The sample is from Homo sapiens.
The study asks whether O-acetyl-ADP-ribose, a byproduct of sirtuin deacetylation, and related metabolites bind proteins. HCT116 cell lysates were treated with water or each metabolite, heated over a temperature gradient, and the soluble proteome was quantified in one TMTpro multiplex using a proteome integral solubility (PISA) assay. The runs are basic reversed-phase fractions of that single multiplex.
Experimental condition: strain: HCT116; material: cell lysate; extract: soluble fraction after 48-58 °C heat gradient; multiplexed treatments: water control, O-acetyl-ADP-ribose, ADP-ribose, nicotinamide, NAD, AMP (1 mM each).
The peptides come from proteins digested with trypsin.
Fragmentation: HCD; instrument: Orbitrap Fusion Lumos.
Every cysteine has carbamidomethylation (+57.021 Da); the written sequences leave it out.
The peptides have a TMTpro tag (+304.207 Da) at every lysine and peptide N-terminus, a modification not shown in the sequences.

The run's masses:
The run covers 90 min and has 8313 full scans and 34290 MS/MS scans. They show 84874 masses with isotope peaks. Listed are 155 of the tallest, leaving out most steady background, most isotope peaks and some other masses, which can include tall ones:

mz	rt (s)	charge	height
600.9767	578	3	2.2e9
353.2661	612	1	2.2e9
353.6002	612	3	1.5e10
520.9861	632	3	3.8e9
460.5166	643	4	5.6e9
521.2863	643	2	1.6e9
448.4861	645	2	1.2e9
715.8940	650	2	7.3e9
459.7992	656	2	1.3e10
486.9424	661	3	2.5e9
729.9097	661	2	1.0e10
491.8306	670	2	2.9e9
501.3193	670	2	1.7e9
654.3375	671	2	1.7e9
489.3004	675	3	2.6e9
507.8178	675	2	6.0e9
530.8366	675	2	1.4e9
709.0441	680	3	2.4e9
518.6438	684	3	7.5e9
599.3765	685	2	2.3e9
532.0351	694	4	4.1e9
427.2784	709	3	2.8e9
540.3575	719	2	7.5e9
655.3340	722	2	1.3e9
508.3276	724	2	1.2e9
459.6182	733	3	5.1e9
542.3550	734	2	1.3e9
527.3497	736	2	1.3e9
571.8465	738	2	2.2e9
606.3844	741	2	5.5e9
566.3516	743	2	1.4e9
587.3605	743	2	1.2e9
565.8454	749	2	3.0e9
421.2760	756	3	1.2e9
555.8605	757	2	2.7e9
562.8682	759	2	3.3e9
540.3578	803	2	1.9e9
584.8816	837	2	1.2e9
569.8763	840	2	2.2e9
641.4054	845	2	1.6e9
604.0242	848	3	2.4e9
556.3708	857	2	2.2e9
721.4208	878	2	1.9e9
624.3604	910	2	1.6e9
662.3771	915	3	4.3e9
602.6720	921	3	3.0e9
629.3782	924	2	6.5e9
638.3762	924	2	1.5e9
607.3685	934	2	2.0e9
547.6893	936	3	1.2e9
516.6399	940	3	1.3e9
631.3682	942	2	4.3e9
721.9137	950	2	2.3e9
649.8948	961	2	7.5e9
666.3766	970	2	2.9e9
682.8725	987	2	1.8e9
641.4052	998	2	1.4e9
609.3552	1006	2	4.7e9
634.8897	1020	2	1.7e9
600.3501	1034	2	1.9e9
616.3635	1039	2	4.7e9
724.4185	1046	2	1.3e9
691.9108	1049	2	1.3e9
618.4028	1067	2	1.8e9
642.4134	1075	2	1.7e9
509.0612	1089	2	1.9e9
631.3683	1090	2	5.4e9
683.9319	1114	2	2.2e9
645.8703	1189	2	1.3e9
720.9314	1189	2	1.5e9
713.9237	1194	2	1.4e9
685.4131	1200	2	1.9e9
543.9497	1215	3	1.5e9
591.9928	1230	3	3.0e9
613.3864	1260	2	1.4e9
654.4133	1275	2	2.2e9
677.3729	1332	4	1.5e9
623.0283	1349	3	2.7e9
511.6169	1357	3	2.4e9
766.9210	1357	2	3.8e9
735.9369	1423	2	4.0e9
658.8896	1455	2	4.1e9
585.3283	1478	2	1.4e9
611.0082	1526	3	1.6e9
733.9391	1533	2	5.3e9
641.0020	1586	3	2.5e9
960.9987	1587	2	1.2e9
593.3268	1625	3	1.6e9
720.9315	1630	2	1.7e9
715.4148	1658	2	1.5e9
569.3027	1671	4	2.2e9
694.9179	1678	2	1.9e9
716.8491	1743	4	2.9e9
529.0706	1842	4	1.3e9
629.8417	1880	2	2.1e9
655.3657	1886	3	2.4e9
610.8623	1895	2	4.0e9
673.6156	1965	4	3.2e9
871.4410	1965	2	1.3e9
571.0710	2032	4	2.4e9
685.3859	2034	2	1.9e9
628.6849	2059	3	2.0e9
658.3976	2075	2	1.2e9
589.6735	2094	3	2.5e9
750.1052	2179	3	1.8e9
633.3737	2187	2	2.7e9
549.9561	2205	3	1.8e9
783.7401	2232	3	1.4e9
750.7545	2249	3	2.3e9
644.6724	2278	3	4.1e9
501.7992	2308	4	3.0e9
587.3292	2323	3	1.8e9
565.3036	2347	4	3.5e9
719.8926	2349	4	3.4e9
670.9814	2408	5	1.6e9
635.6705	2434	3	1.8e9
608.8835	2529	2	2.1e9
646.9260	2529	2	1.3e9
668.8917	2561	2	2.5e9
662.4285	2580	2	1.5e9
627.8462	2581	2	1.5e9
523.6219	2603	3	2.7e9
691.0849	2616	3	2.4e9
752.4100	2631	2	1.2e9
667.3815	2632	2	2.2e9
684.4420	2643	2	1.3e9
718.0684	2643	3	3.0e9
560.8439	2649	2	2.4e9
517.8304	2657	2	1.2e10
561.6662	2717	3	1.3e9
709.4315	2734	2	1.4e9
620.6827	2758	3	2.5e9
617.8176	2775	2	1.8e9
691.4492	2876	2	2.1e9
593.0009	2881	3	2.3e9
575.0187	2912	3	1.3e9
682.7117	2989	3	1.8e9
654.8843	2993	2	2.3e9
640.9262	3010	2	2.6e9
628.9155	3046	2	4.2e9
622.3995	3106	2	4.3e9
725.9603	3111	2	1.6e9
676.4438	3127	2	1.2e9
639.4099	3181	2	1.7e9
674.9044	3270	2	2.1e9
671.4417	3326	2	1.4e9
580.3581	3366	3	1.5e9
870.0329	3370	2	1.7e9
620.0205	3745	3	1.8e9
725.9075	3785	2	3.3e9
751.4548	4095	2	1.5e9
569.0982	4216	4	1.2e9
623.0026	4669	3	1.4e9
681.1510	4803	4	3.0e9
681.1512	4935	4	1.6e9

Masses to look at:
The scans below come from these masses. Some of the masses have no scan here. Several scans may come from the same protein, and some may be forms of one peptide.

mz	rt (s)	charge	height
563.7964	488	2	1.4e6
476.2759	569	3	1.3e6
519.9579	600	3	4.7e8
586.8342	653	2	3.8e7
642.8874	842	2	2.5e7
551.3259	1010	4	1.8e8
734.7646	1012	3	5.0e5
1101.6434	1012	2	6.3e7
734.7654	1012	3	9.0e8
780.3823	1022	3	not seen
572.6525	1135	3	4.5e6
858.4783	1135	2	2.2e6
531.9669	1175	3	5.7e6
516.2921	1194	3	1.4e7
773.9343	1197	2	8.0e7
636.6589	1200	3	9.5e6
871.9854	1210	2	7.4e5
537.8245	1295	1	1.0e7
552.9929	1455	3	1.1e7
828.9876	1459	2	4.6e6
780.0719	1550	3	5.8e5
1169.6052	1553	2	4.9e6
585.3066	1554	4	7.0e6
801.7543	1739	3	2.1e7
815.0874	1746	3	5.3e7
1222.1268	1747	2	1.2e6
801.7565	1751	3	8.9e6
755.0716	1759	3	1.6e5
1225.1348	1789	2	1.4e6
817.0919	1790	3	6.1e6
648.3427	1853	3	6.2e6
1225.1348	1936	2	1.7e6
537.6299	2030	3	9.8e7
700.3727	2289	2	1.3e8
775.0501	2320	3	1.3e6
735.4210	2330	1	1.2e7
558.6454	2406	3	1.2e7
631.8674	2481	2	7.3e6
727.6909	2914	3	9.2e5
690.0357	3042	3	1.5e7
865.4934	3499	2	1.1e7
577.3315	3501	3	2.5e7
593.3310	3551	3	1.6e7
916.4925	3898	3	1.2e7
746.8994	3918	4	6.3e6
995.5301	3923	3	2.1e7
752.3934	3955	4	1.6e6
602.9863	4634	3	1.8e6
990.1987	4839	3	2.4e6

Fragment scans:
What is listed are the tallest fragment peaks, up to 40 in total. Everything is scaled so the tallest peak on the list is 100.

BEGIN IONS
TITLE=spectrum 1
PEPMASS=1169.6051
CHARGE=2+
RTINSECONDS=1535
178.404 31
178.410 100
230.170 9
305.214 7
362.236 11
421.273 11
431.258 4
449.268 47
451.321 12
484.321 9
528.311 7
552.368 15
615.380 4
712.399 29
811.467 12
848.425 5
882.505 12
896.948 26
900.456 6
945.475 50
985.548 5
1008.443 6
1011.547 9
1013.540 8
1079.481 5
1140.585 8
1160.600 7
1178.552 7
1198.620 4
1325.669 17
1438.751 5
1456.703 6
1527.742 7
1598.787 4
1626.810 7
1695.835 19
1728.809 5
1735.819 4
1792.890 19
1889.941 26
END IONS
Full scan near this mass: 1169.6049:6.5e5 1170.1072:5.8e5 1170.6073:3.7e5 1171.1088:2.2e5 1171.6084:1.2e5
Peak labels:
m/z 305.214: tag ion
m/z 362.236: b1
m/z 421.273: a2
m/z 431.258: b2-H2O
m/z 449.268: b2
m/z 451.321: y1
m/z 528.311: b3-H2O
m/z 552.368: y2
m/z 712.399: y3
m/z 811.467: y4
m/z 848.425: y12(2+)
m/z 882.505: y5
m/z 896.948: y13(2+)
m/z 900.456: b6
m/z 945.475: y14(2+)
m/z 985.548: a7
m/z 1011.547: y6
m/z 1013.540: b7
m/z 1140.585: y7
m/z 1160.600: precursor-H2O(2+)
m/z 1198.620: b9
m/z 1325.669: y9
m/z 1438.751: y10
m/z 1456.703: b11
m/z 1527.742: b12
m/z 1598.787: y11
m/z 1626.810: b13
m/z 1695.835: y12
m/z 1792.890: y13
m/z 1889.941: y14
Suggested sequence: GSPPPCLGQEEAVCTK
Match confidence: 99%
Runners-up: nothing close
From: A-kinase anchor protein 12 (AKAP12, Q02952)

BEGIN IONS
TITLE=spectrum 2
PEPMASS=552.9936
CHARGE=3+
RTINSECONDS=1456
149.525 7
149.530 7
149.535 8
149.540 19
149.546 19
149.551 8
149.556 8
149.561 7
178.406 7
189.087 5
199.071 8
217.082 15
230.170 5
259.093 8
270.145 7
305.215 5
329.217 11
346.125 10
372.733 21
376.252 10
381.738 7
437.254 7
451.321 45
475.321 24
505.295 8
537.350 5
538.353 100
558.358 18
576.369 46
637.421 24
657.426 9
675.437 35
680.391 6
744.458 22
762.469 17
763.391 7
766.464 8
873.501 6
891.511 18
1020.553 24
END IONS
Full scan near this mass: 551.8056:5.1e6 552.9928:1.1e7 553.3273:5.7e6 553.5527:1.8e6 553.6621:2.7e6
Peak labels:
m/z 189.087: SE-CO internal
m/z 199.071: SE-H2O internal
m/z 217.082: SE internal
m/z 259.093: EE internal
m/z 305.215: tag ion
m/z 346.125: SEE internal
m/z 376.252: b1
m/z 451.321: y1
m/z 475.321: b2
m/z 538.353: y2
m/z 558.358: b3-H2O
m/z 576.369: b3
m/z 637.421: y3
m/z 657.426: b4-H2O
m/z 675.437: b4
m/z 744.458: b5-H2O
m/z 762.469: b5
m/z 766.464: y4
m/z 873.501: b6-H2O
m/z 891.511: b6
m/z 1020.553: b7
Suggested sequence: AVTVSEEVSK
Match confidence: 99%
Runners-up: nothing close
From: A-kinase anchor protein 12 (AKAP12, Q02952)

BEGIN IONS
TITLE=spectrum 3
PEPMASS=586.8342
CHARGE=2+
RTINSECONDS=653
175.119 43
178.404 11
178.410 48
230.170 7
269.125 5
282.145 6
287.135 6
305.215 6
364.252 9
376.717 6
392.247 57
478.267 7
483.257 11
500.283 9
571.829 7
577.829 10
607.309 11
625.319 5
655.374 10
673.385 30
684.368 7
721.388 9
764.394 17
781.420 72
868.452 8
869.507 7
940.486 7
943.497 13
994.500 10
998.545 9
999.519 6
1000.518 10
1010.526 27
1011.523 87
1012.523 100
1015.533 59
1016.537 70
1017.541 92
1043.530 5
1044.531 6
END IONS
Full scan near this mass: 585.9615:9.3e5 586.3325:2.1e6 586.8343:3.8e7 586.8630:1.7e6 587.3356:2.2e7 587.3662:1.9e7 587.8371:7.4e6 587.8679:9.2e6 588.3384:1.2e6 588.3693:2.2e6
Peak labels:
m/z 175.119: y1
m/z 282.145: PPS internal
m/z 287.135: y2-NH3
m/z 305.215: tag ion
m/z 364.252: a1
m/z 392.247: b1
m/z 478.267: PPSPV internal
m/z 483.257: y4-NH3
m/z 500.283: y4
m/z 577.829: precursor-H2O(2+)
m/z 607.309: PPSPVE internal
m/z 655.374: b4-H2O
m/z 673.385: b4
m/z 684.368: y6
m/z 764.394: y7-NH3
m/z 781.420: y7
m/z 869.507: b6
m/z 998.545: b7
Suggested sequence: SPPSPVER
Match confidence: 85%
Runners-up: nothing close
From: A-kinase anchor protein 12 (AKAP12, Q02952)

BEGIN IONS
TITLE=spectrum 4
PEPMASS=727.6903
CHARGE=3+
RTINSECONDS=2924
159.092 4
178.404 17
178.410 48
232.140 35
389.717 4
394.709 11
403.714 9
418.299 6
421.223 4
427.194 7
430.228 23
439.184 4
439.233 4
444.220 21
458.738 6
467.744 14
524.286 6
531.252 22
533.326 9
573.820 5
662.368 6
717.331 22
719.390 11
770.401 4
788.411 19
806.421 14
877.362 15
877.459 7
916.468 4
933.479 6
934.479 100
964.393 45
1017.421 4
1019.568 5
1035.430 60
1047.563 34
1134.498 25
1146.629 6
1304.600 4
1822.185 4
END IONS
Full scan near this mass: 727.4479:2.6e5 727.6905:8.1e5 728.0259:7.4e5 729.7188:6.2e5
Peak labels:
m/z 159.092: Imm-W
m/z 232.140: y2
m/z 418.299: b1
m/z 427.194: y4-NH3
m/z 439.184: y7(2+)
m/z 444.220: y4
m/z 531.252: y5
m/z 533.326: b2
m/z 662.368: b3
m/z 717.331: y6
m/z 719.390: b4
m/z 788.411: b5-H2O
m/z 806.421: b5
m/z 877.362: y7
m/z 877.459: b6
m/z 916.468: b7-H2O
m/z 934.479: b7
m/z 964.393: y8
m/z 1017.421: y9-H2O
m/z 1019.568: a8
m/z 1035.430: y9
m/z 1047.563: b8
m/z 1134.498: y10
m/z 1146.629: b9
m/z 1304.600: y12
Suggested sequence: IDEGSAGLVASCWSPDGR
Match confidence: 99%
Runners-up: nothing close
From: WD repeat-containing protein WRAP73 (WRAP73, Q9P2S5)

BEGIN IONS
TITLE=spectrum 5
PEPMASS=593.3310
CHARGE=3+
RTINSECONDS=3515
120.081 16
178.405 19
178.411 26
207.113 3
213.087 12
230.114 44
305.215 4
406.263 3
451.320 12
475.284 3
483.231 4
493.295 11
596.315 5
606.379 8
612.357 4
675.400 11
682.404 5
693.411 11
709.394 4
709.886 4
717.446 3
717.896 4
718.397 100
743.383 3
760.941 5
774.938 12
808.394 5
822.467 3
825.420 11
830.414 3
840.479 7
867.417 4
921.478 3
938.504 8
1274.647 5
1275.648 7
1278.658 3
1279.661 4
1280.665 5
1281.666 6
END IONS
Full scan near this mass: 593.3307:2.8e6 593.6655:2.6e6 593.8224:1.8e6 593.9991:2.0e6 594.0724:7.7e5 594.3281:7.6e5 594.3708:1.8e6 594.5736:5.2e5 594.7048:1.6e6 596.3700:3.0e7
Peak labels:
m/z 120.081: Imm-F
m/z 213.087: y2-NH3
m/z 230.114: y2
m/z 305.215: tag ion
m/z 406.263: b1
m/z 475.284: b2-H2O
m/z 483.231: NRPD internal
m/z 493.295: b2
m/z 606.379: b3
m/z 612.357: b8(2+)
m/z 675.400: b4-H2O
m/z 693.411: b4
m/z 709.394: b10-H2O(2+)
m/z 709.886: b10-NH3(2+)
m/z 718.397: b10(2+)
m/z 774.938: b11(2+)
m/z 808.394: y7-NH3
m/z 822.467: b5-H2O
m/z 825.420: y7
m/z 840.479: b5
m/z 921.478: y8-NH3
m/z 938.504: y8
Suggested sequence: TSLSFLNRPDLPN
Match confidence: 99%
Runners-up: nothing close
From: Palmitoyl-protein thioesterase ABHD10, mitochondrial (ABHD10, Q9NUJ1)

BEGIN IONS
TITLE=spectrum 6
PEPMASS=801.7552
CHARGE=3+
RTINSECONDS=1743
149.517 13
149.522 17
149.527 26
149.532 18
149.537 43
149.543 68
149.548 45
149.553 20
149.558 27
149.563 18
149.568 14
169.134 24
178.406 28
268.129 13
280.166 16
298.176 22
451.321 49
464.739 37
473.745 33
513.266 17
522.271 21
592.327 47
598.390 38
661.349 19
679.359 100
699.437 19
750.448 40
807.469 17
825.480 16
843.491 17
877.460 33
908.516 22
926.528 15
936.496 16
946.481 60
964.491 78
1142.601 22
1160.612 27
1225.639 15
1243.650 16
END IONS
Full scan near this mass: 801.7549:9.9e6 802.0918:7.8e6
Peak labels:
m/z 280.166: PVT-H2O internal
m/z 298.176: PVT internal
m/z 451.321: y1
m/z 592.327: b3
m/z 598.390: y2
m/z 661.349: b4-H2O
m/z 679.359: b4
m/z 699.437: y3
m/z 825.480: y5-H2O
m/z 843.491: y5
m/z 877.460: b6
m/z 908.516: y6-H2O
m/z 926.528: y6
m/z 936.496: a7
m/z 946.481: b7-H2O
m/z 964.491: b7
m/z 1142.601: y8
m/z 1160.612: b9
m/z 1225.639: y9-H2O
m/z 1243.650: y9
Suggested sequence: SAESPTSPVTSET(-h2o)GSTFK
Match confidence: 45%
Runners-up: SAESPTSPVTSETGS(-h2o)TFK, 40%
Too few site-determining ions to place the modification firmly.
From: A-kinase anchor protein 12 (AKAP12, Q02952)

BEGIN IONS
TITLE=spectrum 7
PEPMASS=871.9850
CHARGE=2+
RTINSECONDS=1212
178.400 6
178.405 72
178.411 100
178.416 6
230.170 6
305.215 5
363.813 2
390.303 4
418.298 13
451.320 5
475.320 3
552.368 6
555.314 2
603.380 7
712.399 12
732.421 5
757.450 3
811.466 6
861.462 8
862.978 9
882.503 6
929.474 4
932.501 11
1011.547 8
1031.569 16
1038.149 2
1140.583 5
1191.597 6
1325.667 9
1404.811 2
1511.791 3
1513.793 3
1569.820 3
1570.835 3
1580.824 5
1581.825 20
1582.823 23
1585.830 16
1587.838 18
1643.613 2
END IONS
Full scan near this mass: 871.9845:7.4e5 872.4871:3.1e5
Relative to scan 1, the neutral mass is about 595.24 Da lighter. Shared peaks include scan 1's y1, y2, y3, y4, y5, y6, y7 and y9. Moved by the same mass: scan 1's b7 to 418.298 (b1 here), b9 to 603.380 (b3 here), b11 to 861.462 (b5 here), b12 to 932.501 (b6 here), b13 to 1031.569 (b7 here).
Peak labels:
m/z 305.215: tag ion
m/z 390.303: a1
m/z 418.298: b1
m/z 451.320: y1
m/z 475.320: b2
m/z 552.368: y2
m/z 603.380: b3
m/z 712.399: y3
m/z 732.421: b4
m/z 811.466: y4
m/z 861.462: b5
m/z 862.978: precursor-H2O(2+)
m/z 882.503: y5
m/z 932.501: b6
m/z 1011.547: y6
m/z 1031.569: b7
m/z 1140.583: y7
m/z 1191.597: b8
m/z 1325.667: y9
Suggested sequence: LGQEEAVCTK
Match confidence: 99%
Runners-up: nothing close
From: A-kinase anchor protein 12 (AKAP12, Q02952)

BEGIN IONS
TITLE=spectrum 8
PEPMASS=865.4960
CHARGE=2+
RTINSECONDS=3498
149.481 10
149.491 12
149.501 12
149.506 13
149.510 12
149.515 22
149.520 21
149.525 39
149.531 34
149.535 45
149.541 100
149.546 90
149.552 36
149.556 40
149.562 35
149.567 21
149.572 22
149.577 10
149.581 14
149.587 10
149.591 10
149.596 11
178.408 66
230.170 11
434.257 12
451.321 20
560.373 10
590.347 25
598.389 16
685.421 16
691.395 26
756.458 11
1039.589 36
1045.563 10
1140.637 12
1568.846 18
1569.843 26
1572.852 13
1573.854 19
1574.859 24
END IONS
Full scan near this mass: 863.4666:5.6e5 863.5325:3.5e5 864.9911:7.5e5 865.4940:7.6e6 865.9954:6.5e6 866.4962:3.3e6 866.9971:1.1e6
Peak labels:
m/z 434.257: b1
m/z 451.321: y1
m/z 590.347: b3
m/z 598.389: y2
m/z 685.421: y3
m/z 691.395: b4
m/z 756.458: y4
m/z 1039.589: y6
m/z 1045.563: b7
m/z 1140.637: y7
Suggested sequence: EGVTPWASFK
Match confidence: 99%
Runners-up: nothing close
From: A-kinase anchor protein 12 (AKAP12, Q02952)

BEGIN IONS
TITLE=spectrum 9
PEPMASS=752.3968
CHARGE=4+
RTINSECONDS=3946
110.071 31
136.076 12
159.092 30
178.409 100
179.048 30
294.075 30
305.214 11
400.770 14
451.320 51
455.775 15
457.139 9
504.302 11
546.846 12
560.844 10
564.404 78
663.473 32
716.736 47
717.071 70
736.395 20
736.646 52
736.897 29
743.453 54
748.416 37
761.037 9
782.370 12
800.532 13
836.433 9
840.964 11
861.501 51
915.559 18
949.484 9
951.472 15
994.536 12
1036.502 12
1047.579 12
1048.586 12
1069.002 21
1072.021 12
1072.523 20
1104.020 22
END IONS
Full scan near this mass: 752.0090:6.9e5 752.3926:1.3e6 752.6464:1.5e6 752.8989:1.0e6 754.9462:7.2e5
Peak labels:
m/z 110.071: Imm-H
m/z 305.214: tag ion
m/z 400.770: y4(2+)
m/z 451.320: y1
m/z 564.404: y2
m/z 663.473: y3
m/z 736.395: precursor-CH4SO(4+)
m/z 736.646: precursor-CH4SO(4+) M+1
m/z 736.897: precursor-CH4SO(4+) M+2
m/z 800.532: y4
m/z 836.433: b5
m/z 840.964: y12(2+)
Suggested sequence: TEETATEM(ox)LTSELQTQAHVIK plus a sodium ion in place of a proton (+21.982 Da), site not determined
Match confidence: 40%
Runners-up: nothing close
From: A-kinase anchor protein 12 (AKAP12, Q02952), if the peptide is right

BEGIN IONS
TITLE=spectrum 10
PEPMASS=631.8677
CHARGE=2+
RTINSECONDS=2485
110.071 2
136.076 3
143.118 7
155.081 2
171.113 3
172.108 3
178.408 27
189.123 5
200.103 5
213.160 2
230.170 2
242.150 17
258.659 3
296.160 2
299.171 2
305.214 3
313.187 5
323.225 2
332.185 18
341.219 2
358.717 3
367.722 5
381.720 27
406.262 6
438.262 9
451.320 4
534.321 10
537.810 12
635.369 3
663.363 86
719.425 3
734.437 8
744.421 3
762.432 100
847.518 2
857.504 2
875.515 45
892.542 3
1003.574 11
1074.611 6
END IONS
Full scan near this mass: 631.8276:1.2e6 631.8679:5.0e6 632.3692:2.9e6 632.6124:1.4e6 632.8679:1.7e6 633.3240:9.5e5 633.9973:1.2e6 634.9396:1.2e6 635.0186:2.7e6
Peak labels:
m/z 171.113: y2-H2O
m/z 172.108: QA-CO internal
m/z 189.123: y2
m/z 200.103: QA internal
m/z 213.160: VL internal
m/z 242.150: y3-H2O
m/z 299.171: QAV internal
m/z 305.214: tag ion
m/z 313.187: LQA internal
m/z 341.219: VLQ internal
m/z 406.262: b1
m/z 534.321: b2
m/z 635.369: a3
m/z 663.363: b3
m/z 734.437: a4
m/z 744.421: b4-H2O
m/z 762.432: b4
m/z 847.518: a5
m/z 857.504: b5-H2O
m/z 875.515: b5
m/z 1003.574: b6
m/z 1074.611: b7
Suggested sequence: TQEVLQAVA
Match confidence: 99%
Runners-up: nothing close
From: A-kinase anchor protein 12 (AKAP12, Q02952)

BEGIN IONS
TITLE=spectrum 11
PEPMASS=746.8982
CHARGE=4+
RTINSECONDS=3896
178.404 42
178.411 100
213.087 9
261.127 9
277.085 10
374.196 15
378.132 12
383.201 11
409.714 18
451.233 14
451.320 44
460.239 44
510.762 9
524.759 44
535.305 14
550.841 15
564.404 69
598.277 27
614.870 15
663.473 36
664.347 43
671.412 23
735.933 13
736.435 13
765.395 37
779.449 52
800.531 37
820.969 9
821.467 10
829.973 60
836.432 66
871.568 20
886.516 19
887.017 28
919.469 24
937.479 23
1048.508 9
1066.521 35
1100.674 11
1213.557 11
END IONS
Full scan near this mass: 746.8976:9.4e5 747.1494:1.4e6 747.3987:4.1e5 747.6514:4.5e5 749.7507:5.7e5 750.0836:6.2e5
Peak labels:
m/z 261.127: M(ox)L internal
m/z 277.085: EM(ox) internal
m/z 378.132: TEM(ox) internal
m/z 451.320: y1
m/z 535.305: b2
m/z 550.841: y7(2+)
m/z 564.404: y2
m/z 614.870: y8(2+)
m/z 663.473: y3
m/z 664.347: b3
m/z 671.412: y9(2+)
m/z 735.933: y10(2+)
m/z 736.435: y10(2+) M+1
m/z 765.395: b4
m/z 779.449: y11(2+)
m/z 800.531: y4
m/z 820.969: y12-H2O(2+)
m/z 821.467: y12-NH3(2+)
m/z 829.973: y12(2+)
m/z 836.432: b5
m/z 871.568: y5
m/z 886.516: y13(2+)
m/z 887.017: y13(2+) M+1
m/z 919.469: b6-H2O
m/z 937.479: b6
m/z 1048.508: b7-H2O
m/z 1066.521: b7
m/z 1100.674: y7
m/z 1213.557: b8
Suggested sequence: TEETATEM(ox)LTSELQTQAHVIK
Match confidence: 99%
Runners-up: nothing close
From: A-kinase anchor protein 12 (AKAP12, Q02952)

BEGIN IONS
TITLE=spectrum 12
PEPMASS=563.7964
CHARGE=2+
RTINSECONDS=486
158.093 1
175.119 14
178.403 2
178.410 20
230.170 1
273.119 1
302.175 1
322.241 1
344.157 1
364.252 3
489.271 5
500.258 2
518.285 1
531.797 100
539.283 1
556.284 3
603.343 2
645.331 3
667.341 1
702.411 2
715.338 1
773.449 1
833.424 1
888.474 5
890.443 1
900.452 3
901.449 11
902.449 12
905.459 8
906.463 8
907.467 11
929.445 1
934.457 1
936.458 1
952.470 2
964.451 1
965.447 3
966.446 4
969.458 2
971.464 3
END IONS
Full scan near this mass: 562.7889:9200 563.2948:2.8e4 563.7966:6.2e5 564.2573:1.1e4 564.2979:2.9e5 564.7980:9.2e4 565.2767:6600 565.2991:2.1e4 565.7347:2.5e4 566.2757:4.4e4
Peak labels:
m/z 158.093: y1-NH3
m/z 175.119: y1
m/z 273.119: y2-NH3
m/z 344.157: y3-NH3
m/z 364.252: a1
m/z 531.797: precursor-CH4SO(2+)
m/z 539.283: b2
m/z 603.343: b3-CH4SO
m/z 667.341: b3
m/z 702.411: b4-CH4SO
m/z 773.449: b5-CH4SO
m/z 888.474: b6-CH4SO
m/z 934.457: b6-H2O
m/z 952.470: b6
Suggested sequence: SM(ox)QVADR
Match confidence: 40%
Runners-up: nothing close
From: Palmitoyl-protein thioesterase ABHD10, mitochondrial (ABHD10, Q9NUJ1), if the peptide is right

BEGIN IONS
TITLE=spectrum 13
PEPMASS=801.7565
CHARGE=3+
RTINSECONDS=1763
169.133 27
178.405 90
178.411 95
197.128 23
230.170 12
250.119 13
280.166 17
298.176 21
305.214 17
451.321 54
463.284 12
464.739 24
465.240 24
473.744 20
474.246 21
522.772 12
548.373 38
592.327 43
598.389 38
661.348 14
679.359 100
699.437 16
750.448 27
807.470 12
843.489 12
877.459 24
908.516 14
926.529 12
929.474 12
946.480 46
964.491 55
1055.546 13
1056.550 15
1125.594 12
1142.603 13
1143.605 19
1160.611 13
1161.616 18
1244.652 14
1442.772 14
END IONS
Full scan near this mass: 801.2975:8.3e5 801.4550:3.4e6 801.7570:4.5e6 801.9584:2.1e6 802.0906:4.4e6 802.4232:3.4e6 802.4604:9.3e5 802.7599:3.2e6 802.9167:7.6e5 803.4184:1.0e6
Peak labels: -
Suggested sequence: unidentified

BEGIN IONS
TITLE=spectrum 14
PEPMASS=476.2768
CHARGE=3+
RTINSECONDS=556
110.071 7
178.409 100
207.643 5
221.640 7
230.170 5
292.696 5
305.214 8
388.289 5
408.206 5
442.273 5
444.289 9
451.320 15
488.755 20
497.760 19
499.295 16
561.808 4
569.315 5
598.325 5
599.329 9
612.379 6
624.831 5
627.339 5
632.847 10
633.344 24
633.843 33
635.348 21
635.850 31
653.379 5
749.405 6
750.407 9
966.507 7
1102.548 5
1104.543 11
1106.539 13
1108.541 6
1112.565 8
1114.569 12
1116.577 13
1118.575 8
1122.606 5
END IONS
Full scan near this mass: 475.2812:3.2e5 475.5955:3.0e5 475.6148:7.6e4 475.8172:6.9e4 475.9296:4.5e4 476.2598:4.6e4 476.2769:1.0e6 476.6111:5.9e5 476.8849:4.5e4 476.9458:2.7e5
Peak labels:
m/z 305.214: tag ion
m/z 451.320: y1
m/z 488.755: b6(2+)
m/z 653.379: y3
m/z 966.507: y6
Suggested sequence: RPSESDK
Match confidence: 90%
Runners-up: nothing close
From: A-kinase anchor protein 12 (AKAP12, Q02952)

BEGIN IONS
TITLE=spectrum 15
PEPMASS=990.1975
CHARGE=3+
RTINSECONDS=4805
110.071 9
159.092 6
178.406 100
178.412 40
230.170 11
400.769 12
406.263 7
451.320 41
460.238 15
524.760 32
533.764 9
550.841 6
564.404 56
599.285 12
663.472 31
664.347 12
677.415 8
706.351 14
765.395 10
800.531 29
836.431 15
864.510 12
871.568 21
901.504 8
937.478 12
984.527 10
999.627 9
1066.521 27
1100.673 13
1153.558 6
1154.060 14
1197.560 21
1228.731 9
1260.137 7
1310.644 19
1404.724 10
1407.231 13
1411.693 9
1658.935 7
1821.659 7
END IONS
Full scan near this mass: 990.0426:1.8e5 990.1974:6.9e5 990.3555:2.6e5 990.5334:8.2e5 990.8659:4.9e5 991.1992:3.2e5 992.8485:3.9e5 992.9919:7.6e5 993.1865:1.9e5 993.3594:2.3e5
Relative to scan 11, the neutral mass is about 15.99 Da lighter. Shared peaks include that scan's b7, y1, y2, y3, y4, y5, y7 and y7(2+). Moved by the same mass: that scan's b8 to 1197.560.
Peak labels:
m/z 110.071: Imm-H
m/z 400.769: y4(2+)
m/z 406.263: b1
m/z 451.320: y1
m/z 550.841: y7(2+)
m/z 564.404: y2
m/z 663.472: y3
m/z 664.347: b3
m/z 765.395: b4
m/z 800.531: y4
m/z 836.431: b5
m/z 871.568: y5
m/z 937.478: b6
m/z 984.527: precursor-NH3(3+)
m/z 999.627: y6
m/z 1066.521: b7
m/z 1100.673: y7
m/z 1153.558: b18(2+)
m/z 1154.060: b18(2+) M+1
m/z 1197.560: b8
m/z 1228.731: y8
m/z 1310.644: b9
m/z 1411.693: b10
m/z 1658.935: y12
Suggested sequence: TEETATEMLTSELQTQAHVIK
Match confidence: 99%
Runners-up: nothing close
From: A-kinase anchor protein 12 (AKAP12, Q02952)

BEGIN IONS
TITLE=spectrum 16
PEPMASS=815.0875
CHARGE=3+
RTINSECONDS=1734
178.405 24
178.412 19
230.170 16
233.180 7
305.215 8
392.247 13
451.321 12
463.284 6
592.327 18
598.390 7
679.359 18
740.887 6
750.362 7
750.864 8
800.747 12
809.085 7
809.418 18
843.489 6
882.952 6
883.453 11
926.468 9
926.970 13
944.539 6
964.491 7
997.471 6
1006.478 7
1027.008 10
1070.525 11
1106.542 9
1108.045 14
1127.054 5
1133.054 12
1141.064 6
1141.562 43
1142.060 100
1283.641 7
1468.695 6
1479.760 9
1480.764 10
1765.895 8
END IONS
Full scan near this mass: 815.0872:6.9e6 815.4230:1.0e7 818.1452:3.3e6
Peak labels:
m/z 305.215: tag ion
m/z 392.247: b1
m/z 451.321: y1
m/z 463.284: b2
m/z 592.327: b3
m/z 598.390: y2
m/z 679.359: b4
m/z 809.085: precursor-H2O(3+)
m/z 809.418: precursor-NH3(3+)
m/z 843.489: y5
m/z 882.952: y14(2+)
m/z 883.453: y14(2+) M+1
m/z 926.468: y15(2+)
m/z 926.970: y15(2+) M+1
m/z 944.539: y6
m/z 964.491: b7
m/z 1283.641: y9
m/z 1479.760: y11
m/z 1480.764: y11 M+1
Suggested sequence: SAESPTSPVTSETGSTFK with a sodium ion in place of a proton (+21.982 Da); the site is not settled
Match confidence: 90%
Runners-up: nothing close
From: A-kinase anchor protein 12 (AKAP12, Q02952)

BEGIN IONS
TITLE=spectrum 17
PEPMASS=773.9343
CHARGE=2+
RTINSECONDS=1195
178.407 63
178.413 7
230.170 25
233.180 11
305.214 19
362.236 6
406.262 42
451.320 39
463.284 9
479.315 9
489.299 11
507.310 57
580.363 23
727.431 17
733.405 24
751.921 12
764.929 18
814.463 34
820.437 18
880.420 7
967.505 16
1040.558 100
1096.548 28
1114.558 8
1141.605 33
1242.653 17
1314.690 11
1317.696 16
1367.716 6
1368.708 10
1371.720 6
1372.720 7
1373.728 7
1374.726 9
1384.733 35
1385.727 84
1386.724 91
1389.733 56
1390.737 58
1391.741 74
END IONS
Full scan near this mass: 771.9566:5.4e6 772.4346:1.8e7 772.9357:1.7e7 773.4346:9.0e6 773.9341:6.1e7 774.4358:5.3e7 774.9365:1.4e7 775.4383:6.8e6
Peak labels:
m/z 305.214: tag ion
m/z 406.262: b1
m/z 451.320: y1
m/z 479.315: a2
m/z 489.299: b2-H2O
m/z 507.310: b2
m/z 580.363: y2
m/z 727.431: y3
m/z 733.405: b4
m/z 764.929: precursor-H2O(2+)
m/z 814.463: y4
m/z 820.437: b5
m/z 967.505: b6
m/z 1040.558: y6
m/z 1096.548: b7
m/z 1141.605: y7
Suggested sequence: TTPESFEK
Match confidence: 99%
Runners-up: nothing close
From: A-kinase anchor protein 12 (AKAP12, Q02952)

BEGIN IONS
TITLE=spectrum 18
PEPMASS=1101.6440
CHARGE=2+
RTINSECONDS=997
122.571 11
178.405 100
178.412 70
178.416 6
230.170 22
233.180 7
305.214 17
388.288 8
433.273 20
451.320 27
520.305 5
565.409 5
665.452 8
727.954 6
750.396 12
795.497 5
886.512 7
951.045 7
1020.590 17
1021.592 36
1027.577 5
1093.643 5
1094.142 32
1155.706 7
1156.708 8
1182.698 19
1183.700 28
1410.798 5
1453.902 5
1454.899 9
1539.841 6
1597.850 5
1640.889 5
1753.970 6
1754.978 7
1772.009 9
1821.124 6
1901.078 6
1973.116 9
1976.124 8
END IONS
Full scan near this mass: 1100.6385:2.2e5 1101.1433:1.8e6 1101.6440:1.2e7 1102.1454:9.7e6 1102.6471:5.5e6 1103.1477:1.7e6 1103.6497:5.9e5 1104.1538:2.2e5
Peak labels:
m/z 305.214: tag ion
m/z 433.273: b1
m/z 451.320: y1
m/z 520.305: b2
m/z 665.452: y3
m/z 750.396: b4
m/z 1020.590: y6
m/z 1182.698: b5
Suggested sequence: QSTEKPEETLK
Match confidence: 99%
Runners-up: nothing close
From: A-kinase anchor protein 12 (AKAP12, Q02952)

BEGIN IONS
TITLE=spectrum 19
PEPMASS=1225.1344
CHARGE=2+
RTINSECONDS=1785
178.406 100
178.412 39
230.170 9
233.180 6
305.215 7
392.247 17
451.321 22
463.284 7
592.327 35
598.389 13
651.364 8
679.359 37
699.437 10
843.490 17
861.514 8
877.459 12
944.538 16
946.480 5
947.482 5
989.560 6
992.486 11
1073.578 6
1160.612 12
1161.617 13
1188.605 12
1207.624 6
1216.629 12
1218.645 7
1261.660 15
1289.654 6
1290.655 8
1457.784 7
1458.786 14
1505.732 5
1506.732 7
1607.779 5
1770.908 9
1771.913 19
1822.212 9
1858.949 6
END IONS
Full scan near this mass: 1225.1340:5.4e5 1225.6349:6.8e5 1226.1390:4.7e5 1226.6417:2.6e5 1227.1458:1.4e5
Relative to scan 16, this peptide measures about 6.01 Da heavier. Recurring here: that scan's b1, b2, b3, b4, y1, y2, y5 and y6.
Peak labels:
m/z 305.215: tag ion
m/z 392.247: b1
m/z 451.321: y1
m/z 463.284: b2
m/z 592.327: b3
m/z 598.389: y2
m/z 651.364: a4
m/z 679.359: b4
m/z 699.437: y3
m/z 843.490: y5
m/z 877.459: b6
m/z 944.538: y6
m/z 992.486: b7
m/z 1073.578: y7
m/z 1160.612: y8
m/z 1161.617: y8 M+1
m/z 1188.605: b9
m/z 1216.629: precursor-NH3(2+)
m/z 1261.660: y9
m/z 1289.654: b10
m/z 1290.655: b10 M+1
m/z 1457.784: y11
m/z 1505.732: b12
m/z 1506.732: b12 M+1
m/z 1770.908: y14
m/z 1771.913: y14 M+1
Suggested sequence: SAESPTS(fo)PVTSETGSTFK
Match confidence: 85%
Runners-up: nothing close
From: A-kinase anchor protein 12 (AKAP12, Q02952)

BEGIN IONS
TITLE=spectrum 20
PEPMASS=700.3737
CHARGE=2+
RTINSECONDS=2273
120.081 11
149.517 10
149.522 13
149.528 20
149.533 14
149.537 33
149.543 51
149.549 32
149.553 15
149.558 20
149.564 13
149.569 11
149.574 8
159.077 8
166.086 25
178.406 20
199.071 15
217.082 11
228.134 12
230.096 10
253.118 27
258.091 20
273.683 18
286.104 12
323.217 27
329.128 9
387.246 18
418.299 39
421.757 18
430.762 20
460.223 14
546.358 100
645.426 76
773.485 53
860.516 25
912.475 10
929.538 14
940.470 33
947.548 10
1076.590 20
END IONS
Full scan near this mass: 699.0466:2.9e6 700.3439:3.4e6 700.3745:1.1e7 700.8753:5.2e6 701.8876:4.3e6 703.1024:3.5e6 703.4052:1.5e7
Peak labels:
m/z 120.081: Imm-F
m/z 159.077: AS internal
m/z 166.086: y1
m/z 199.071: SE-H2O internal
m/z 217.082: SE internal
m/z 228.134: QV internal
m/z 253.118: y2
m/z 418.299: b1
m/z 546.358: b2
m/z 645.426: b3
m/z 773.485: b4
m/z 860.516: b5
m/z 929.538: b6-H2O
m/z 947.548: b6
m/z 1076.590: b7
Suggested sequence: IQVQSSEASF
Match confidence: 99%
Runners-up: nothing close
From: A-kinase anchor protein 12 (AKAP12, Q02952)

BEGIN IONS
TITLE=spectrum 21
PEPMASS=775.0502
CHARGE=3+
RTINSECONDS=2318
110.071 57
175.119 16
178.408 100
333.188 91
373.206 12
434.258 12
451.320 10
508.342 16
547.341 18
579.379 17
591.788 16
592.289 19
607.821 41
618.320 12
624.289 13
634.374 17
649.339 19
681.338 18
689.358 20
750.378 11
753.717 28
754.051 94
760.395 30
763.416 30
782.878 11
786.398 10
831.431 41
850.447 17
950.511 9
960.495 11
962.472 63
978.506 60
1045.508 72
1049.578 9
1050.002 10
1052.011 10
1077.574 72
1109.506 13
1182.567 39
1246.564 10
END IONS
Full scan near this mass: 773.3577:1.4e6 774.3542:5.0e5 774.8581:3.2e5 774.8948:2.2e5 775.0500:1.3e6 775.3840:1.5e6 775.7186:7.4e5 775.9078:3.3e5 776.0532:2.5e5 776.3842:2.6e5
Peak labels:
m/z 110.071: Imm-H
m/z 175.119: y1
m/z 333.188: y3
m/z 434.258: b1
m/z 547.341: b2
m/z 607.821: b8(2+)
m/z 618.320: y6
m/z 634.374: b3
m/z 681.338: b9(2+)
m/z 689.358: y7
m/z 753.717: precursor-CH4SO(3+)
m/z 760.395: y8
m/z 763.416: b4
m/z 831.431: y9
m/z 850.447: b5
m/z 950.511: a6
m/z 960.495: b6-H2O
m/z 962.472: y10
m/z 978.506: b6
m/z 1045.508: y11-CH4SO
m/z 1049.578: a7
m/z 1077.574: b7
m/z 1109.506: y11
m/z 1182.567: y12-CH4SO
m/z 1246.564: y12
Suggested sequence: ELSESQVHM(ox)MAAAVADGTR
Match confidence: 99%
Runners-up: nothing close
From: A-kinase anchor protein 12 (AKAP12, Q02952)

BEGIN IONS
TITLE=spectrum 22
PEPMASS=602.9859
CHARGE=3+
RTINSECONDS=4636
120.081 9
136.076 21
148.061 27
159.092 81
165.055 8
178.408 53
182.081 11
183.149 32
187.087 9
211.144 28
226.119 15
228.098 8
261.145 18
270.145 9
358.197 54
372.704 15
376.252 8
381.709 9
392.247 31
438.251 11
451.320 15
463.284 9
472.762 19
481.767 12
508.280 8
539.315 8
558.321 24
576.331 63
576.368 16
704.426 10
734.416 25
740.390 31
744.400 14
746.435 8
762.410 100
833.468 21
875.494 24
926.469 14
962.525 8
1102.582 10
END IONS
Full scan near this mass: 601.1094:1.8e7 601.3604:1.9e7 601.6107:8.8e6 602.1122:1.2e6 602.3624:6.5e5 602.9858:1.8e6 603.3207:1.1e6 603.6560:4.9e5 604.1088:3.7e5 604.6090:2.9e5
Peak labels:
m/z 148.061: y1
m/z 159.092: Imm-W
m/z 183.149: PL-CO internal
m/z 211.144: PL internal
m/z 261.145: y2
m/z 358.197: y3
m/z 392.247: b1
m/z 558.321: b3-H2O
m/z 576.331: b3
m/z 734.416: a4
m/z 744.400: b4-H2O
m/z 762.410: b4
m/z 875.494: b5
m/z 962.525: b6
m/z 1102.582: b8-H2O
Suggested sequence: SPSWISASVTEPLE
Match confidence: 99%
Runners-up: nothing close
From: A-kinase anchor protein 12 (AKAP12, Q02952)

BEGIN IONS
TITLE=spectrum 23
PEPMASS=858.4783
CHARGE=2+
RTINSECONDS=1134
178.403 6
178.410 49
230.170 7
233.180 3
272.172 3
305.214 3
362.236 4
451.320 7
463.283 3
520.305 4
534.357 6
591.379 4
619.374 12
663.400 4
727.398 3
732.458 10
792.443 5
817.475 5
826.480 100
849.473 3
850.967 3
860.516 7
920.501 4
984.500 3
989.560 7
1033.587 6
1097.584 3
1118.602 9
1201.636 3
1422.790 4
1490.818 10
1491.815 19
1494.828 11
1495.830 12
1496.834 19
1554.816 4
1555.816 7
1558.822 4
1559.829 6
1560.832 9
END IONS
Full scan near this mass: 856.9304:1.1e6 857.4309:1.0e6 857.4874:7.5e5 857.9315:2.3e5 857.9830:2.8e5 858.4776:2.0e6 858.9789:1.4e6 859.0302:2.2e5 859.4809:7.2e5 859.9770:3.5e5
Peak labels:
m/z 305.214: tag ion
m/z 362.236: b1
m/z 451.320: y1
m/z 463.283: b2
m/z 520.305: b3
m/z 534.357: y2-CH4SO
m/z 591.379: a4
m/z 619.374: b4
m/z 663.400: y3-CH4SO
m/z 727.398: y3
m/z 732.458: b5
m/z 792.443: y4-CH4SO
m/z 826.480: precursor-CH4SO(2+)
m/z 849.473: precursor-H2O(2+)
m/z 860.516: b6
m/z 920.501: y5-CH4SO
m/z 984.500: y5
m/z 989.560: b7
m/z 1033.587: y6-CH4SO
m/z 1097.584: y6
m/z 1118.602: b8
m/z 1201.636: b9-CH4SO
Suggested sequence: GTGVLQEEM(ox)K
Match confidence: 99%
Runners-up: nothing close
From: Conserved oligomeric Golgi complex subunit 1 (COG1, Q8WTW3)

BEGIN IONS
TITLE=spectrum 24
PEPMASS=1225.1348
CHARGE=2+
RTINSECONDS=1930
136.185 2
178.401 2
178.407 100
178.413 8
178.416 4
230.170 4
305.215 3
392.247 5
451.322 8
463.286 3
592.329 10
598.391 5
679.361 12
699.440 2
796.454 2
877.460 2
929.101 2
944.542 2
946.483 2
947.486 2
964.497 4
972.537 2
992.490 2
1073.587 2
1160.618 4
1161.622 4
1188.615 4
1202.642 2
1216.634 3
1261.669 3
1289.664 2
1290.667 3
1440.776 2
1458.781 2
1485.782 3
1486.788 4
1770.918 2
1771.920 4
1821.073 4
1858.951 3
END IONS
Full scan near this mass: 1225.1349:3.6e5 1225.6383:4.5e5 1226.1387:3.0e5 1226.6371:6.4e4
Peak labels: -
Suggested sequence: no peptide assigned

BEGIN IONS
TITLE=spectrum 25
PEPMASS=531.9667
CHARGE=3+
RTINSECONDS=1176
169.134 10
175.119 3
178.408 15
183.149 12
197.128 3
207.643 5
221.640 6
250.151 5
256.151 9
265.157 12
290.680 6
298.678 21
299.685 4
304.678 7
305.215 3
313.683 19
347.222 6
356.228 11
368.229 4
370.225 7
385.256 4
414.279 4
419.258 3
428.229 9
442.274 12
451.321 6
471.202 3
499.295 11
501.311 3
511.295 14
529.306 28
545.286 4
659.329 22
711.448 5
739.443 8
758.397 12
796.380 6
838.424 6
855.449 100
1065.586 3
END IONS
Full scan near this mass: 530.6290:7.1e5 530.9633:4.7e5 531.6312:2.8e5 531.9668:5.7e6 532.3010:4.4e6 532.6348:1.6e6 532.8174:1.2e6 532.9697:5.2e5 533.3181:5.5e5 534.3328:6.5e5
Peak labels:
m/z 169.134: PV-CO internal
m/z 175.119: y1
m/z 197.128: PV internal
m/z 221.640: b1(2+)
m/z 256.151: b2-H2O(2+)
m/z 265.157: b2(2+)
m/z 304.678: b3-H2O(2+)
m/z 305.215: tag ion
m/z 313.683: b3(2+)
m/z 368.229: y3-NH3
m/z 370.225: b4(2+)
m/z 385.256: y3
m/z 414.279: a1
m/z 428.229: y7(2+)
m/z 442.274: b1
m/z 471.202: PVNC internal
m/z 501.311: a2
m/z 511.295: b2-H2O
m/z 529.306: b2
m/z 545.286: y4
m/z 659.329: y5
m/z 711.448: a4
m/z 739.443: b4
m/z 758.397: y6
m/z 838.424: y7-NH3
m/z 855.449: y7
m/z 1065.586: y9
Suggested sequence: HSPIPVNCPIR
Match confidence: 99%
Runners-up: nothing close
From: Palmitoyl-protein thioesterase ABHD10, mitochondrial (ABHD10, Q9NUJ1)

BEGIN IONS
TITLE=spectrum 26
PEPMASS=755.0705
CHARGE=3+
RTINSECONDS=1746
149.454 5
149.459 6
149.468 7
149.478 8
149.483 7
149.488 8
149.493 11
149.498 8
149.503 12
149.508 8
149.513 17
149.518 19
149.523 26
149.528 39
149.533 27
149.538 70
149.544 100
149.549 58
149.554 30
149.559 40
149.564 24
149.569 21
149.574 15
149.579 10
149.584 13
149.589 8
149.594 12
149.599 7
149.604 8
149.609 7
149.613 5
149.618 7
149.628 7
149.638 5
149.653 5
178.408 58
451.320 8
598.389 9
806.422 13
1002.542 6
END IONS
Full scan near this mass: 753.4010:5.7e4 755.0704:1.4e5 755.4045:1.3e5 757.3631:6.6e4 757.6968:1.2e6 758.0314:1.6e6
Compared with scan 19, this peptide measures about 186.06 Da lighter. Shared peaks include scan 19's y1 and y2. Shifted by that mass: that scan's b7 to 806.422 (b5 here), b9 to 1002.542 (b7 here).
Peak labels:
m/z 451.320: y1
m/z 598.389: y2
m/z 806.422: b5
m/z 1002.542: b7
Suggested sequence: ESPTSPVTSETGSTFK
Match confidence: 70%
Runners-up: nothing close
From: A-kinase anchor protein 12 (AKAP12, Q02952), if the peptide is right

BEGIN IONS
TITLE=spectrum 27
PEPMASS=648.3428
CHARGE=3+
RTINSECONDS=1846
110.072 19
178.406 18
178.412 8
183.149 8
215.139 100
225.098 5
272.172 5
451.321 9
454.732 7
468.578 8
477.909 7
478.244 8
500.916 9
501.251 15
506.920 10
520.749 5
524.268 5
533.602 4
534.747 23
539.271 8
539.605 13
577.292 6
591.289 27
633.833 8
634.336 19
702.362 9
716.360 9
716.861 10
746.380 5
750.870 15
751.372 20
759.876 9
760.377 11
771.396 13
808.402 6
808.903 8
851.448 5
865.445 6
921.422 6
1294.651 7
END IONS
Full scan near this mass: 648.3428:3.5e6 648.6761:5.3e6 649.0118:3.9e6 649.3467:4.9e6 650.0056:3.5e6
Peak labels:
m/z 110.072: Imm-H
m/z 215.139: y2
m/z 225.098: HS internal
m/z 454.732: b5(2+)
m/z 524.268: HCLL internal
m/z 534.747: b6(2+)
m/z 591.289: b7(2+)
m/z 634.336: b3
m/z 716.360: b9(2+)
m/z 716.861: b9(2+) M+1
m/z 746.380: y13-H2O(2+)
m/z 750.870: b10-H2O(2+)
m/z 751.372: b10-H2O(2+) M+1
m/z 759.876: b10(2+)
m/z 760.377: b10(2+) M+1
m/z 771.396: b4
m/z 808.402: b11(2+)
m/z 808.903: b11(2+) M+1
m/z 1294.651: b8
Suggested sequence: EAEHHCLLHSPIPV
Match confidence: 99%
Runners-up: nothing close
From: Palmitoyl-protein thioesterase ABHD10, mitochondrial (ABHD10, Q9NUJ1)

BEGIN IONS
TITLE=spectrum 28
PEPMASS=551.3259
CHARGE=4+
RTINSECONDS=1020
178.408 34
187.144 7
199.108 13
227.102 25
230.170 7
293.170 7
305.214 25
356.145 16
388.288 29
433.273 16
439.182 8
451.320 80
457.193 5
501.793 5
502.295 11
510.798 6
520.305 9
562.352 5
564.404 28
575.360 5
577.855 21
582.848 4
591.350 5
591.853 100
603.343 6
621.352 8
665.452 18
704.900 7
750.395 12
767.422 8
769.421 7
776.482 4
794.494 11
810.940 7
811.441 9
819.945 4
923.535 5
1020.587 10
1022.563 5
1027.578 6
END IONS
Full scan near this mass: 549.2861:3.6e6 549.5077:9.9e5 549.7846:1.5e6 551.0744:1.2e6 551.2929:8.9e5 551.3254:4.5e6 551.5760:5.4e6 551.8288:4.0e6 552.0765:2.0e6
Same neutral mass as scan 18, in a different charge state and at about the same time. Recurring here: that scan's b1, b2, b4, y1, y3 and y6.
Peak labels:
m/z 199.108: PE-CO internal
m/z 227.102: PE internal
m/z 305.214: tag ion
m/z 356.145: PEE internal
m/z 433.273: b1
m/z 451.320: y1
m/z 457.193: PEET internal
m/z 501.793: y6-H2O(2+)
m/z 502.295: b2-H2O
m/z 510.798: y6(2+)
m/z 520.305: b2
m/z 562.352: EK internal
m/z 564.404: y2
m/z 582.848: b5-H2O(2+)
m/z 591.853: b5(2+)
m/z 603.343: b3-H2O
m/z 621.352: b3
m/z 665.452: y3
m/z 704.900: b7(2+)
m/z 750.395: b4
m/z 769.421: b8(2+)
m/z 776.482: y4-H2O
m/z 794.494: y4
m/z 810.940: b9-H2O(2+)
m/z 811.441: b9-H2O(2+) M+1
m/z 819.945: b9(2+)
m/z 923.535: y5
m/z 1020.587: y6
Suggested sequence: QSTEKPEETLK
Match confidence: 99%
Runners-up: nothing close
From: A-kinase anchor protein 12 (AKAP12, Q02952)

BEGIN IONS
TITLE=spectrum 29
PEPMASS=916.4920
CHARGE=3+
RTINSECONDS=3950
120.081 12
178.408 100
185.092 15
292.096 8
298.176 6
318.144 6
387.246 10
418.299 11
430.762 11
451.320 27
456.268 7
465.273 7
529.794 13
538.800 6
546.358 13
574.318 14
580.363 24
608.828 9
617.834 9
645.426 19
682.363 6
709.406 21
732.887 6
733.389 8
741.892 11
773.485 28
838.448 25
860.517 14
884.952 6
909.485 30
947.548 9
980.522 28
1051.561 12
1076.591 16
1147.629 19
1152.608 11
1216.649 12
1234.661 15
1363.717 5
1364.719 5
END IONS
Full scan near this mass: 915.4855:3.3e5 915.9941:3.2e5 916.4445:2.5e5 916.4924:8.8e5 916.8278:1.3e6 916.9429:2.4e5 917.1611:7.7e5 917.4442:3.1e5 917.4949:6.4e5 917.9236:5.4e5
Relative to scan 20, this peptide measures about 1347.72 Da heavier. Recurring here: scan 20's b1, b2, b3, b4, b5, b6 and b7.
Peak labels:
m/z 120.081: Imm-F
m/z 418.299: b1
m/z 451.320: y1
m/z 546.358: b2
m/z 580.363: y2
m/z 645.426: b3
m/z 709.406: y3
m/z 773.485: b4
m/z 838.448: y4
m/z 860.517: b5
m/z 909.485: y5
m/z 947.548: b6
m/z 980.522: y6
m/z 1051.561: y7
m/z 1076.591: b7
m/z 1147.629: b8
m/z 1152.608: y8
m/z 1216.649: b9-H2O
m/z 1234.661: b9
m/z 1363.717: b10-H2O
m/z 1364.719: b10-H2O M+1
Suggested sequence: IQVQSSEASFTLTAAAEEEK
Match confidence: 99%
Runners-up: nothing close
From: A-kinase anchor protein 12 (AKAP12, Q02952)

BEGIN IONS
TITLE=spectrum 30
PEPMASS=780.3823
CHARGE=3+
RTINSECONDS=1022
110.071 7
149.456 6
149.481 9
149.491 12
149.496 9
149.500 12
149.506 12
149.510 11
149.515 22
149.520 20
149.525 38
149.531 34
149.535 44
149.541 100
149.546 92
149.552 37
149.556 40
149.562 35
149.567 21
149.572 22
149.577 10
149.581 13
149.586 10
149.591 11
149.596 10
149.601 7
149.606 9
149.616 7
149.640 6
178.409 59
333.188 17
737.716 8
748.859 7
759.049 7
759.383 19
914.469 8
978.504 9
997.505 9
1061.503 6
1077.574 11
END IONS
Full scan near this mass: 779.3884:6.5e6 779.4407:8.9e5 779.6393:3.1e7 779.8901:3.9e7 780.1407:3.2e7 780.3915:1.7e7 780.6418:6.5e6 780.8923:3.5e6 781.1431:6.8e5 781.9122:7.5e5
Against scan 21, this peptide measures about 16.00 Da heavier. The peaks in common include scan 21's b6, b7 and y3.
Peak labels:
m/z 110.071: Imm-H
m/z 333.188: y3
m/z 759.049: precursor-CH4SO(3+)
m/z 759.383: precursor-CH4SO(3+) M+1
m/z 914.469: y10-CH4SO
m/z 978.504: b6
m/z 1061.503: y11-CH4SO
m/z 1077.574: b7
Suggested sequence: ELSESQVHM(ox)M(ox)AAAVADGTR
Match confidence: 60%
Runners-up: nothing close
From: A-kinase anchor protein 12 (AKAP12, Q02952), if the peptide is right

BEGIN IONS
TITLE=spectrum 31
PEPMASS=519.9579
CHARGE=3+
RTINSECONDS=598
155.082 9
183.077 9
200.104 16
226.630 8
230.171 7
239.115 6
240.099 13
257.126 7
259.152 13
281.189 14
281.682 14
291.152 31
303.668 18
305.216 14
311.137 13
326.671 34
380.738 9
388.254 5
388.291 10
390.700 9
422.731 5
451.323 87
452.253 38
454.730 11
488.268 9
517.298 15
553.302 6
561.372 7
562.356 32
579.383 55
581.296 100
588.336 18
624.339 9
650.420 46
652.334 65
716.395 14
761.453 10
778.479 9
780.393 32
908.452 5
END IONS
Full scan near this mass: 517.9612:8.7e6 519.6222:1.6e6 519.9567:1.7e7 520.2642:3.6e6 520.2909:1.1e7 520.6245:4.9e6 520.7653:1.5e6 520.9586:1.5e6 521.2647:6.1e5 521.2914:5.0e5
Peak labels:
m/z 200.104: AQ internal
m/z 257.126: QQ internal
m/z 281.682: y2-NH3(2+)
m/z 305.216: tag ion
m/z 451.323: y1
m/z 452.253: b1
m/z 517.298: b2-CH4SO
m/z 553.302: a2
m/z 561.372: y2-H2O
m/z 562.356: y2-NH3
m/z 579.383: y2
m/z 581.296: b2
m/z 588.336: b3-CH4SO
m/z 624.339: a3
m/z 650.420: y3
m/z 652.334: b3
m/z 716.395: b4-CH4SO
m/z 761.453: y4-NH3
m/z 778.479: y4
m/z 780.393: b4
m/z 908.452: b5
Suggested sequence: M(ox)EAQQAQK
Match confidence: 99%
Runners-up: nothing close
From: A-kinase anchor protein 12 (AKAP12, Q02952)

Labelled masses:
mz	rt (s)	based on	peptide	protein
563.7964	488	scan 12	SM(ox)QVADR (only a guess)	ABHD10, if the peptide is right
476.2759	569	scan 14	RPSESDK	AKAP12
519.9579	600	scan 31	M(ox)EAQQAQK	AKAP12
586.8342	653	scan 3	SPPSPVER	AKAP12
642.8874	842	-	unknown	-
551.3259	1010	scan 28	QSTEKPEETLK	AKAP12
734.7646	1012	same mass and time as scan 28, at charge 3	QSTEKPEETLK	AKAP12
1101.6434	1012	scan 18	QSTEKPEETLK	AKAP12
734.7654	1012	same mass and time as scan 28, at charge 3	QSTEKPEETLK	AKAP12
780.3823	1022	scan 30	ELSESQVHM(ox)M(ox)AAAVADGTR (uncertain)	AKAP12, if the peptide is right
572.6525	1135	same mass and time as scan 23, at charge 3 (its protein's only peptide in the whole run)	GTGVLQEEM(ox)K	COG1 (rests on one peptide)
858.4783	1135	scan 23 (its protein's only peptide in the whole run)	GTGVLQEEM(ox)K	COG1 (rests on one peptide)
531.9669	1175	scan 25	HSPIPVNCPIR	ABHD10
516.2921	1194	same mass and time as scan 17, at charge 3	TTPESFEK	AKAP12
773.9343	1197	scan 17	TTPESFEK	AKAP12
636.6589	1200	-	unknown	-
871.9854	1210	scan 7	LGQEEAVCTK	AKAP12
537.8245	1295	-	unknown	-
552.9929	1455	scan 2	AVTVSEEVSK	AKAP12
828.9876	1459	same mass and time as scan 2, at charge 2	AVTVSEEVSK	AKAP12
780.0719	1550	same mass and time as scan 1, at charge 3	GSPPPCLGQEEAVCTK	AKAP12
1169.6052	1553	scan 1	GSPPPCLGQEEAVCTK	AKAP12
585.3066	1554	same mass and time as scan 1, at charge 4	GSPPPCLGQEEAVCTK	AKAP12
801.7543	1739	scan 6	SAESPTSPVTSET(-h2o)GSTFK (site uncertain)	AKAP12
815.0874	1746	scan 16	SAESPTSPVTSETGSTFK, carrying a sodium ion in place of a proton (+21.982 Da) at an undetermined site	AKAP12
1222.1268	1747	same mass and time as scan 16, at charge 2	SAESPTSPVTSETGSTFK plus a sodium ion in place of a proton (+21.982 Da), site not determined	AKAP12
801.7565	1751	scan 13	unknown	-
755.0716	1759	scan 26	ESPTSPVTSETGSTFK (uncertain)	AKAP12, if the peptide is right
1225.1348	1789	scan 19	SAESPTS(fo)PVTSETGSTFK	AKAP12
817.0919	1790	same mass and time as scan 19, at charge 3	SAESPTS(fo)PVTSETGSTFK	AKAP12
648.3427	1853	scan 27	EAEHHCLLHSPIPV	ABHD10
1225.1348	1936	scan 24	unknown	-
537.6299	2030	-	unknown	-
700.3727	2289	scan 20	IQVQSSEASF	AKAP12
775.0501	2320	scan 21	ELSESQVHM(ox)MAAAVADGTR	AKAP12
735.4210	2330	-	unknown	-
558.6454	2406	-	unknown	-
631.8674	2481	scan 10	TQEVLQAVA	AKAP12
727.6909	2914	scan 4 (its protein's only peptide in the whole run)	IDEGSAGLVASCWSPDGR	WRAP73 (rests on one peptide)
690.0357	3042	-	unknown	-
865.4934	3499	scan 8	EGVTPWASFK	AKAP12
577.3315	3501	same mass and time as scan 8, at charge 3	EGVTPWASFK	AKAP12
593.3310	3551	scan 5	TSLSFLNRPDLPN	ABHD10
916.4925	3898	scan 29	IQVQSSEASFTLTAAAEEEK	AKAP12
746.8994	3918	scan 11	TEETATEM(ox)LTSELQTQAHVIK	AKAP12
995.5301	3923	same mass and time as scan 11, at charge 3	TEETATEM(ox)LTSELQTQAHVIK	AKAP12
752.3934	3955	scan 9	TEETATEM(ox)LTSELQTQAHVIK + a sodium ion in place of a proton (+21.982 Da) (site open) (only a guess)	AKAP12, if the peptide is right
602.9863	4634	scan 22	SPSWISASVTEPLE	AKAP12
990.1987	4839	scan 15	TEETATEMLTSELQTQAHVIK	AKAP12

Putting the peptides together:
- Scans 1, 2, 3, 6, 7, 8, 10, 11, 14, 15, 16, 17, 18, 19, 20, 21, 22, 28, 29 and 31: 16 peptides of A-kinase anchor protein 12 (AKAP12, Q02952). These scans cover residues 234-244, 280-297, 605-614, 625-631, 860-867, 883-901, 910-923, 1039-1047, 1115-1122, 1328-1335, 1363-1372, 1394-1429 and 1564-1584 of its 1782 residues. Scans 9, 26 and 30 may belong here too.
- Scans 5, 25 and 27: 3 peptides of Palmitoyl-protein thioesterase ABHD10, mitochondrial (ABHD10, Q9NUJ1). These scans cover residues 53-65 and 224-242 of its 306 residues. Scan 12 may belong here too.